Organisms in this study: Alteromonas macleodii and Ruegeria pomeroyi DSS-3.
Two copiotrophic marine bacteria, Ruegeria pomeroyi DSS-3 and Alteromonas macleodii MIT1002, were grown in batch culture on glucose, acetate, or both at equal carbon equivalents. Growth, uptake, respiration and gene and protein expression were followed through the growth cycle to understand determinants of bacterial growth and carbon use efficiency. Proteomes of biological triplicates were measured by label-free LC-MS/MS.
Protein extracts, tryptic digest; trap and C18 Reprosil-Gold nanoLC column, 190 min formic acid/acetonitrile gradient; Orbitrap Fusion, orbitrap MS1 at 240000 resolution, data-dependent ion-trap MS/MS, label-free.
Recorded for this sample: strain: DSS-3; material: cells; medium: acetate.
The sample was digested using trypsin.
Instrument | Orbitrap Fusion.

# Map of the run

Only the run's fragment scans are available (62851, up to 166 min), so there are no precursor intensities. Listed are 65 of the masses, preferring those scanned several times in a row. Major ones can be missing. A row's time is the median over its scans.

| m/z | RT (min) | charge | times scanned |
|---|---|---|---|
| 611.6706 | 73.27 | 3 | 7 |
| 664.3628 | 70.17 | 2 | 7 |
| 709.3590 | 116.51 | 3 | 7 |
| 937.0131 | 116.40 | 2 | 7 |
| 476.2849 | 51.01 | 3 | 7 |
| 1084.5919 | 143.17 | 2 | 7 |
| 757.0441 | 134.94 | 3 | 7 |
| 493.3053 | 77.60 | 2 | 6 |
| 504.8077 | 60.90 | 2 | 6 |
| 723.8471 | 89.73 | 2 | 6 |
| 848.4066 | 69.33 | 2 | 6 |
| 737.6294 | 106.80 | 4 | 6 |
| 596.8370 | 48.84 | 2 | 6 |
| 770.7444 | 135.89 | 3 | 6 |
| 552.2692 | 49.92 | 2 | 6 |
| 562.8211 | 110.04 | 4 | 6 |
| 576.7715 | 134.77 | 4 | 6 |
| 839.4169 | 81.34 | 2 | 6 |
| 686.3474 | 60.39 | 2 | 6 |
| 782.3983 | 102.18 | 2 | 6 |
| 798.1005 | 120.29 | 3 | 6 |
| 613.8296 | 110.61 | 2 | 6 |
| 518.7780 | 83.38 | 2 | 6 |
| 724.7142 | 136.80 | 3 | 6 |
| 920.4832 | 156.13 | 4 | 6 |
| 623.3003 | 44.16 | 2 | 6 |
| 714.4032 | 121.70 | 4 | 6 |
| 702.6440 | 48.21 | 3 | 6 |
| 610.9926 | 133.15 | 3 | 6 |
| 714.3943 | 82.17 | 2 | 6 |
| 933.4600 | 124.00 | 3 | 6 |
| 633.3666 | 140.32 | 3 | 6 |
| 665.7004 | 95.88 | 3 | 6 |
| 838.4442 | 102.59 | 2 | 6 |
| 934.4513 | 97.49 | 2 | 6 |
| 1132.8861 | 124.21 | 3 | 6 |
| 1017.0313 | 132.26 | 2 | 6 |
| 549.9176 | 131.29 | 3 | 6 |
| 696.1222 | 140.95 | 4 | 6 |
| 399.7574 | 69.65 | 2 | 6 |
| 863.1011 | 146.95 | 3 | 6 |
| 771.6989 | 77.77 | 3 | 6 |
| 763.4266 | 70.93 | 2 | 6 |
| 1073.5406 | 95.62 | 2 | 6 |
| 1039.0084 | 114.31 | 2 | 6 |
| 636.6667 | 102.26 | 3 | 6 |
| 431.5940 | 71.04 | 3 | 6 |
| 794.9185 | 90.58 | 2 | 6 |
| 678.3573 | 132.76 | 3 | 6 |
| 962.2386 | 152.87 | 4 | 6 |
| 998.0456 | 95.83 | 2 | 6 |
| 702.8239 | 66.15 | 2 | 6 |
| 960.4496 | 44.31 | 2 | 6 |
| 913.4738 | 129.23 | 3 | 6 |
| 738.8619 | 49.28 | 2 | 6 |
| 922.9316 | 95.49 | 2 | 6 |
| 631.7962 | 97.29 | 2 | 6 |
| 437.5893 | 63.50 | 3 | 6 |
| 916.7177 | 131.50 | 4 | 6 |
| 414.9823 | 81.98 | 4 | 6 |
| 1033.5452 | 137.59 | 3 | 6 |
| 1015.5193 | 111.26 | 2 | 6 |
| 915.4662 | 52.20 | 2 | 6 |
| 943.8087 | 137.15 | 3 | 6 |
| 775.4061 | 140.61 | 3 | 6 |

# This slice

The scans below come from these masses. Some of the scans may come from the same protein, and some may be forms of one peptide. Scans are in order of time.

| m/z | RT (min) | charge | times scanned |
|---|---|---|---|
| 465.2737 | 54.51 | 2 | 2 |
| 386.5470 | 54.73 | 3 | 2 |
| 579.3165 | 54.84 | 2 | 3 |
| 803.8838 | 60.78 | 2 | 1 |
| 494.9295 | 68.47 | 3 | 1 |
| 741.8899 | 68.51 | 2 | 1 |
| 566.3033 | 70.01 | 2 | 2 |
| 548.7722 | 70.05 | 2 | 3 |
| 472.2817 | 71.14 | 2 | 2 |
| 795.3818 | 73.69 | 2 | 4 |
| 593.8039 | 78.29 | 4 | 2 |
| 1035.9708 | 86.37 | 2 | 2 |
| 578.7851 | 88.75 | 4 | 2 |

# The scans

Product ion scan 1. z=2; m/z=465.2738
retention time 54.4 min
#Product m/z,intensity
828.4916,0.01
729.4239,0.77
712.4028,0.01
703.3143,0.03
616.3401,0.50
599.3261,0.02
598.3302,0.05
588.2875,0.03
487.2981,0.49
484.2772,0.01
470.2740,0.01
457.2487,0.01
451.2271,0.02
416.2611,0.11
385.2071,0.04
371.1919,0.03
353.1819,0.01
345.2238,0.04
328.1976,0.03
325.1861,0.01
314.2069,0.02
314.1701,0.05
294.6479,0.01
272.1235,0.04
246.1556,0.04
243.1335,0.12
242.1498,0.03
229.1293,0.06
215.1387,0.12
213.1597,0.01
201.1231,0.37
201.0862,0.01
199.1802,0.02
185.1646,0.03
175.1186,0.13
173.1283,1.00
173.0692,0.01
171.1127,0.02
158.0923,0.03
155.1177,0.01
Best hit: TVIEAAVAR 99%
Ions assigned: a2 173.1283, y7 729.4239, y6 616.3401, y5 487.2981, b2 201.1231, y1 175.1186, int IE 243.1335, int IE-CO 215.1387, y4 416.2611, y2-NH3 229.1293, y6-H2O 598.3302, int IEA 314.1701, y3 345.2238, int EAA 272.1235, int IEAA 385.2071, y2 246.1556, y3-NH3 328.1976, y1-NH3 158.0923, int EAAV 371.1919, int VI-CO 185.1646, int AAV 242.1498, b3 314.2069, int AV 171.1127, int EA 201.0862, y8 828.4916, int VI 213.1597, y5-NH3 470.2740, y7-NH3 712.4028

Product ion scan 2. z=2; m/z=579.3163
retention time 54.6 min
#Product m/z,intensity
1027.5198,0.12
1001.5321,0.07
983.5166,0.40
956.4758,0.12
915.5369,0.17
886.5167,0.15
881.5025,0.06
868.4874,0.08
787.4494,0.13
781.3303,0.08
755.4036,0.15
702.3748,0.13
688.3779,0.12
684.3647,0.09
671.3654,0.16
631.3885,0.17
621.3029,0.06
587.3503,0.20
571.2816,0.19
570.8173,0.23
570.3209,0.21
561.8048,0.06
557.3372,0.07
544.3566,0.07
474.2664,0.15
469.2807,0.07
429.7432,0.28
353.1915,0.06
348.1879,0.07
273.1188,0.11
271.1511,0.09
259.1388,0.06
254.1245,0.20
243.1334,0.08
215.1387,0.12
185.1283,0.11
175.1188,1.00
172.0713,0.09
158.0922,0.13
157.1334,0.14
Best hit: LADRDLALDR 99%
Ions assigned: y1 175.1188, b9 983.5166, y7^2 429.7432, y5 587.3503, b5 571.2816, b7 755.4036, y4 474.2664, a2 157.1334, y6 702.3748, y1-NH3 158.0922, y8-NH3 956.4758, y9-NH3 1027.5198, y2-NH3 273.1188, b2 185.1283, b6 684.3647, b8 868.4874
Likely also present: NRVVMAPLTR, charge 2, m/z 578.83; its peaks: b2 271.1511, y5 557.3372, b6 671.3654, y6 688.3779, y7 787.4494, b8 881.5025, y8 886.5167

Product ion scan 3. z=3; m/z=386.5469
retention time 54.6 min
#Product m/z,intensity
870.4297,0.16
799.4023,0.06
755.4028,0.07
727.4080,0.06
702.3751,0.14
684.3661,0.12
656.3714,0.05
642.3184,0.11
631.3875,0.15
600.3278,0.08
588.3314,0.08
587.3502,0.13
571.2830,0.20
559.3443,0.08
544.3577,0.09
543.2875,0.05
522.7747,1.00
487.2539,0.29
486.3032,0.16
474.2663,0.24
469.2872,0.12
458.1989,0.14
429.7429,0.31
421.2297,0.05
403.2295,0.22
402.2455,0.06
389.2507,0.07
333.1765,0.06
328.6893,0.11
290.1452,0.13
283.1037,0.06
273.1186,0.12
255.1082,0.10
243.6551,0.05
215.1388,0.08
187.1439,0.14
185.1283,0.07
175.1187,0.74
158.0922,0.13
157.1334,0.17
The same neutral mass as scan 2, at another charge and at about the same time. The peaks in common include scan 2's b5, b6, b7, y1, y4, y5, y6 and y7^2.
Best hit: LADRDLALDR 99%
Ions assigned: y9^2 522.7747, y1 175.1187, y7^2 429.7429, y8^2 487.2539, y4 474.2663, y3 403.2295, b5 571.2830, a2 157.1334, y6 702.3751, int ADRD 458.1989, y5 587.3502, y1-NH3 158.0922, y2 290.1452, b6 684.3661, y2-NH3 273.1186, b7 755.4028, b2 185.1283, a7 727.4080, a5 543.2875, a6 656.3714, y7-NH3^2 421.2297
Likely also present: NRVVMAPLTR, charge 3, m/z 386.23; its peaks: y3 389.2507, b4 469.2872, y4 486.3032, b5 600.3278

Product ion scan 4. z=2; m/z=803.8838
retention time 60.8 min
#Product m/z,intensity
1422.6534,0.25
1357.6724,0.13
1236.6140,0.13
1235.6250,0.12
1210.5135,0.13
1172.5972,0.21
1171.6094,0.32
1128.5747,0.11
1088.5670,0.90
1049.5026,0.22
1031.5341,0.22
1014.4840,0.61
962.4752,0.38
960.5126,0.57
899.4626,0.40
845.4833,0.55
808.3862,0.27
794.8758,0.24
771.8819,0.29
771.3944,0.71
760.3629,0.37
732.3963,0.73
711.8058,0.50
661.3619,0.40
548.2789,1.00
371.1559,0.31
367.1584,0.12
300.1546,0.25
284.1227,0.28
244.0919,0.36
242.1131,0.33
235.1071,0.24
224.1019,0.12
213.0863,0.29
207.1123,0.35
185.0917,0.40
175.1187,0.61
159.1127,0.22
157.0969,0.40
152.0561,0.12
Best hit: SPGEM(+15.99)GADIAIGSTQR isolated at M+1 99%
Ions assigned: y5 548.2789, y11 1088.5670, y7 732.3963, y1 175.1187, y9 960.5126, y8 845.4833, y6 661.3619, a2 157.0969, b2 185.0917, int GAD 244.0919, b3 242.1131, y12-CH4SO 1171.6094, b4 371.1559, int PGE 284.1227, int ADI 300.1546, y14-CH4SO 1357.6724, b3-H2O 224.1019

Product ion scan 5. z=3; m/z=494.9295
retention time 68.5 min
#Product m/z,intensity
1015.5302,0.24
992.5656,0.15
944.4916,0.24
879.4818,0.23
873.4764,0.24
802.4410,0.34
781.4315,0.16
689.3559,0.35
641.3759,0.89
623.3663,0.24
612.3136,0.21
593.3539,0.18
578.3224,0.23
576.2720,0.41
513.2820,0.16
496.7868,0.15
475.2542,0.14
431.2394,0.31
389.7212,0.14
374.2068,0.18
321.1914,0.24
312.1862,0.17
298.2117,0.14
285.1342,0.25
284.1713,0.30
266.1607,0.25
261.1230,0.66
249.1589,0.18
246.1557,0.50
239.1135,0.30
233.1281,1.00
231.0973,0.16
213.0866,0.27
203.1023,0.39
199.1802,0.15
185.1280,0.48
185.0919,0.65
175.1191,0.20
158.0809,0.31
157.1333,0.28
Best hit: ETPYLTHPIFHK 99%
Ions assigned: y5 641.3759, a2 203.1023, y3 431.2394, y2 284.1713, b2-H2O 213.0866, y2-H2O 266.1607, y5^2 321.1914, y7 879.4818, y9^2 578.3224, int PYLTH 612.3136, int PYL 374.2068, b2 231.0973, y8 992.5656, y8^2 496.7868, int TPYL 475.2542, y6^2 389.7212
Likely also present: AGIEGAGLSAHAYTSPHLAR, charge 4, m/z 495.51; its peaks: y1 175.1191, y2 246.1557, y5 593.3539, y7 781.4315, y8 944.4916, y9 1015.5302

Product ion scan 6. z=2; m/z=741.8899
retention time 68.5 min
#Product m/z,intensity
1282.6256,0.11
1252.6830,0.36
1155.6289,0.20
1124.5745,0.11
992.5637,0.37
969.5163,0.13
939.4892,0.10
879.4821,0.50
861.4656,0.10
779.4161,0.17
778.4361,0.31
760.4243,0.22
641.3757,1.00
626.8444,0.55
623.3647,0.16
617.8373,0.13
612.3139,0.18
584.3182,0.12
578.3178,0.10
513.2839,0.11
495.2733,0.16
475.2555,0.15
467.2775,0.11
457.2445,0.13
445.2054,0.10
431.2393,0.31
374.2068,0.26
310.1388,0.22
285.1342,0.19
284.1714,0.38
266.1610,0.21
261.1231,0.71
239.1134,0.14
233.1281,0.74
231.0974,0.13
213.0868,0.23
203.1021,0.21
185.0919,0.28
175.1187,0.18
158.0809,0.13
The same neutral mass as scan 5, in a different charge state and at about the same time. Recurring here: that scan's b2, y2, y3, y5, y7, y8 and y9^2.
Best hit: ETPYLTHPIFHK 99%
Ions assigned: y5 641.3757, int PY-CO 233.1281, int PY 261.1231, y10^2 626.8444, y7 879.4821, y2 284.1714, y8 992.5637, y10 1252.6830, y6 778.4361, y3 431.2393, int PYL 374.2068, b2-H2O 213.0868, b3-H2O 310.1388, a2 203.1021, y2-H2O 266.1610, y9 1155.6289, int FH 285.1342, int PYLTH 612.3139, int HPIF 495.2733, int TPYL 475.2555, int TH 239.1134, b2 231.0974, y10-H2O^2 617.8373, y9^2 578.3178, y7-H2O 861.4656

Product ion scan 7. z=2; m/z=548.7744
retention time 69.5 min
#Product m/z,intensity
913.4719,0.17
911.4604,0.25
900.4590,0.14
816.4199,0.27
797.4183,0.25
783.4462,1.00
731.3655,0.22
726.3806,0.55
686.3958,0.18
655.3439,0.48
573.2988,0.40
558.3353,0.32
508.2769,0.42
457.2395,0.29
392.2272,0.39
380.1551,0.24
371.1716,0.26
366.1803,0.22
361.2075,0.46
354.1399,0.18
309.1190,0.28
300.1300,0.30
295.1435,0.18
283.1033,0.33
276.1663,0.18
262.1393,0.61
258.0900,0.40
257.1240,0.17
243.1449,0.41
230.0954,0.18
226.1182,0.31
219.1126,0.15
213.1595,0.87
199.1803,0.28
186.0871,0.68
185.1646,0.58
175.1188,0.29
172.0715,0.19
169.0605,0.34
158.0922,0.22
Best hit: ANNAAFFVDK 99%
Ions assigned: b2 186.0871, y2 262.1393, y6 726.3806, y5 655.3439, y3 361.2075, y4 508.2769, b2-NH3 169.0605, b3-NH3 283.1033, b3 300.1300, y7 797.4183, y8 911.4604, int AFF 366.1803, a2 158.0922, b4-NH3 354.1399, int NAA 257.1240

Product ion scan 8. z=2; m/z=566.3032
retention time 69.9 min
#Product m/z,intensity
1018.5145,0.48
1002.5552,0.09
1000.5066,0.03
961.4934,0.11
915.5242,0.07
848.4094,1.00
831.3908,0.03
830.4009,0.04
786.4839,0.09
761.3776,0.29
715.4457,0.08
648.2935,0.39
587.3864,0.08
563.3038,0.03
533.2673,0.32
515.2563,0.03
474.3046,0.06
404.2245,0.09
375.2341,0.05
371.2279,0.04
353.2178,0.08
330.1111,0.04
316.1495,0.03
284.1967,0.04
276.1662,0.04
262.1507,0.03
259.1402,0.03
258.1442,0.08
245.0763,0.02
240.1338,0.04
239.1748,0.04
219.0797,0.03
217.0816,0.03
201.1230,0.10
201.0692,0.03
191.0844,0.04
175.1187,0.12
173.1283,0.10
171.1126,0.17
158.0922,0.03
Best hit: IGISLDEQTR 99%
Ions assigned: y7 848.4094, y9 1018.5145, y5 648.2935, y4 533.2673, y6 761.3776, b2 171.1126, y1 175.1187, y8 961.4934, int IS 201.1230, int IS-CO 173.1283, y3 404.2245, int GIS 258.1442, b4-H2O 353.2178, y2 276.1662, y7-H2O 830.4009, b4 371.2279, int GIS-H2O 240.1338, b3 284.1967, y7-NH3 831.3908, y2-NH3 259.1402, int DE-CO 217.0816, y9-H2O 1000.5066, y4-H2O 515.2563, y1-NH3 158.0922, int SLD 316.1495, int DE 245.0763

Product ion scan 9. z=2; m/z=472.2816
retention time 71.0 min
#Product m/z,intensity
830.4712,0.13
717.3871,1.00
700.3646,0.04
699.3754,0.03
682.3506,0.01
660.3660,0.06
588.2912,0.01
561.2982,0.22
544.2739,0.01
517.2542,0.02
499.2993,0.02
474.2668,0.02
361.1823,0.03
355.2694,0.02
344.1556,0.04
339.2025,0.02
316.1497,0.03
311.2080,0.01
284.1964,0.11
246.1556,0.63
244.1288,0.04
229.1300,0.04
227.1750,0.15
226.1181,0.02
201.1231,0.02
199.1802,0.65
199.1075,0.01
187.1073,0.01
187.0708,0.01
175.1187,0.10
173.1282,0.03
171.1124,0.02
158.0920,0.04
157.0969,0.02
Best hit: IIGVSIDAR 99%
Ions assigned: y7 717.3871, a2 199.1802, y2 246.1556, y5 561.2982, b2 227.1750, y8 830.4712, b3 284.1964, y1 175.1187, y6 660.3660, int GVS 244.1288, y3-NH3 344.1556, y7-NH3 700.3646, y1-NH3 158.0920, y2-NH3 229.1300, int SID 316.1497, y3 361.1823, y7-H2O 699.3754, int SI-CO 173.1282, y4 474.2668, int IG 171.1124, int GVS-H2O 226.1181, int GV 157.0969, int SI 201.1231, y5-NH3 544.2739, int VS 187.1073, int DA 187.0708

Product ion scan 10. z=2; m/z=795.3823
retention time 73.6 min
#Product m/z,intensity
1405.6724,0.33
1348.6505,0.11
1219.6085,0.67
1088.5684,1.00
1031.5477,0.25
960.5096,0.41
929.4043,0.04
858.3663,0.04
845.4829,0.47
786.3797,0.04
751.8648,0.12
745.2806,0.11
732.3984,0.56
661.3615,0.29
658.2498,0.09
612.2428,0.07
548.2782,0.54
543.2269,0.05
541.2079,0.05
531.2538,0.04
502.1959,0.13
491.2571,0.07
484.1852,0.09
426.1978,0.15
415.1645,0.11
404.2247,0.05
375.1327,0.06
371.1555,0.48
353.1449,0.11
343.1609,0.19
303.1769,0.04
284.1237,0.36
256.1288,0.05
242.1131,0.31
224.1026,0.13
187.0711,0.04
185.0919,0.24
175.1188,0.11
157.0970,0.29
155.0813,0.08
Best hit: SPGEMGADIAIGSTQR 99%
Ions assigned: y11 1088.5684, y12 1219.6085, y7 732.3984, y5 548.2782, b4 371.1555, y8 845.4829, y9 960.5096, int PGE 284.1237, y14 1405.6724, b3 242.1131, a2 157.0970, y6 661.3615, y10 1031.5477, b2 185.0919, a4 343.1609, b3-H2O 224.1026, b5 502.1959, y15^2 751.8648, y1 175.1188, b8 745.2806, int PGEM 415.1645, y13 1348.6505, b4-H2O 353.1449, b5-H2O 484.1852, int PG 155.0813, b7-H2O 612.2428, y4 491.2571, int GEMG 375.1327, b6-H2O 541.2079, y3 404.2247, int GE 187.0711, y5-NH3 531.2538, b9 858.3663, p-H2O^2 786.3797, y2 303.1769, b10 929.4043

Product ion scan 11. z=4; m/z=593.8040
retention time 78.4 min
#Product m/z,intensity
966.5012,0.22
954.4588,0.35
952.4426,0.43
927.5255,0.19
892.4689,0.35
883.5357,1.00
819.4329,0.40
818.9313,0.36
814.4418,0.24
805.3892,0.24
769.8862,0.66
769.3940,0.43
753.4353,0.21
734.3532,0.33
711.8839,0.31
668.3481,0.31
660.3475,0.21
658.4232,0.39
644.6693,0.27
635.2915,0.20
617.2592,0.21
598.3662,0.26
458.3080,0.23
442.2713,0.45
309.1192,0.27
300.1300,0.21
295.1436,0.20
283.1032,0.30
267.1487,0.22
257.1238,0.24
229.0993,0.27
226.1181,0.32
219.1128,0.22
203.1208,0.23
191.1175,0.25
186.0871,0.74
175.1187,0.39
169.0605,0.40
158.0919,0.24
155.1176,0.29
Best hit: ANNAAFFVDKNC(+57.02)HPQTVAVIR 99%
Ions assigned: y8 883.5357, b2 186.0871, y8^2 442.2713, y13^2 769.3940, b2-NH3 169.0605, y14^2 iso1 819.4329, y6 658.4232, y1 175.1187, y14^2 818.9313, y15^2 892.4689, int PQ 226.1181, y12^2 711.8839, b3-NH3 283.1032, int AF-CO 191.1175, int NAA 257.1238, a2 158.0919, y4 458.3080, int FF-CO 267.1487, int AF 219.1128, b3 300.1300, int FF 295.1436
Likely also present: SSDPMVFAAGDC(+57.02)AHLTDTPRPK, charge 4, m/z 594.03; its peaks: y5 598.3662, b6 617.2592, y7 814.4418, y8 927.5255

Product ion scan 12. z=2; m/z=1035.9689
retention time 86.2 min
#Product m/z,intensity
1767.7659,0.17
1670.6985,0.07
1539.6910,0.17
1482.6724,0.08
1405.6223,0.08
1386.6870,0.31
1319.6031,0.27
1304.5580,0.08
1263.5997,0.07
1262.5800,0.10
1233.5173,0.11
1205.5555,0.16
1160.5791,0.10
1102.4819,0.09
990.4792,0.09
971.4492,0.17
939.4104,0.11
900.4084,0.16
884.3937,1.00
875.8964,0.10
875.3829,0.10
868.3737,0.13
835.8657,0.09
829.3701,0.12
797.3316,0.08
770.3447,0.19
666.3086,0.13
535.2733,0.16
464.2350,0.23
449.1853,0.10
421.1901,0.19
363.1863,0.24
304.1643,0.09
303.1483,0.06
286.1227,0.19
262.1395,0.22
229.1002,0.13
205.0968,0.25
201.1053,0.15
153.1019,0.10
Best hit: FGVPMGYGGPHAAYMATTDK 99%
Ions assigned: y17^2 884.3937, y13 1319.6031, b2 205.0968, y3 363.1863, y4 464.2350, y2 262.1395, y15^2 770.3447, int PMG 286.1227, y17 1767.7659, y9 971.4492, y15 1539.6910, y11 1205.5555, y8 900.4084, y5 535.2733, int PM-CO 201.1053, int PM 229.1002, y6 666.3086, y7 829.3701, y17-H2O^2 875.3829, int PMGY 449.1853, y12 1262.5800, y16^2 835.8657, b3 304.1643, b14 1405.6223, y14 1482.6724

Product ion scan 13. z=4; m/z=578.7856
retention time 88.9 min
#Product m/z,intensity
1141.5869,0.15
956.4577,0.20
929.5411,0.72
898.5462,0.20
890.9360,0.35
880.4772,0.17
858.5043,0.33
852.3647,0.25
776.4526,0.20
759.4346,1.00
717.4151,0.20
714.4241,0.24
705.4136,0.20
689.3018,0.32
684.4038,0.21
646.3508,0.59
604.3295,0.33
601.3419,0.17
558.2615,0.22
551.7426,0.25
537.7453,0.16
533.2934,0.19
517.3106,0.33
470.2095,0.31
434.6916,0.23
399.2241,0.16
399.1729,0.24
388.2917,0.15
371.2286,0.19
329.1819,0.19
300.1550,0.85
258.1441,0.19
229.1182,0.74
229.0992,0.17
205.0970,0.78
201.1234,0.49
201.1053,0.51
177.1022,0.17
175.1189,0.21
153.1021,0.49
Compared with scan 12, this peptide measures about 241.19 Da heavier. The peaks in common include that scan's b2. Moved by the same mass, divided by the ion's charge: scan 12's y4 to 705.4136 (y6 here), y5 to 776.4526 (y7 here), y8 to 1141.5869 (y10 here), y15^2 to 890.9360 (y17^2 here), y16^2 to 956.4577 (y18^2 here).
Best hit: FGVPMGYGGPHAAYMATTDKLK 90%
Ions assigned: b2 205.0970, y17^2 890.9360, y6 705.4136, y18^2 956.4577, y7 776.4526, a2 177.1022, y3 388.2917, y10 1141.5869

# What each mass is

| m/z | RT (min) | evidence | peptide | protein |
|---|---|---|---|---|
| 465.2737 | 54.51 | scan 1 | TVIEAAVAR | gcvP |
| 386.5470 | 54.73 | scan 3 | LADRDLALDR | gcvP |
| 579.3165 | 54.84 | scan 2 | LADRDLALDR | gcvP |
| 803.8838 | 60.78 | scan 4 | SPGEM(+15.99)GADIAIGSTQR isolated at M+1 | gcvP |
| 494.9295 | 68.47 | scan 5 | ETPYLTHPIFHK | gcvP |
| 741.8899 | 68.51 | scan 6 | ETPYLTHPIFHK | gcvP |
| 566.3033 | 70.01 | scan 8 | IGISLDEQTR | gcvP |
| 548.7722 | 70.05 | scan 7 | ANNAAFFVDK | gcvP |
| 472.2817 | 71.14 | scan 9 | IIGVSIDAR | gcvP |
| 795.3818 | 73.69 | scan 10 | SPGEMGADIAIGSTQR | gcvP |
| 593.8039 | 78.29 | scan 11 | ANNAAFFVDKNC(+57.02)HPQTVAVIR | gcvP |
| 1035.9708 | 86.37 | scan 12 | FGVPMGYGGPHAAYMATTDK | gcvP |
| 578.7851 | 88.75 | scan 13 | FGVPMGYGGPHAAYMATTDKLK | gcvP |

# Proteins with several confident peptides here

- Scans 1, 2, 3, 4, 5, 6, 7, 8, 9, 10, 11, 12 and 13: 10 peptides of Glycine dehydrogenase (decarboxylating) (gcvP, Q5LLG8). These scans cover residues 169-189, 257-294, 301-309, 401-409, 421-430, 464-475 and 489-498 of its 952 residues.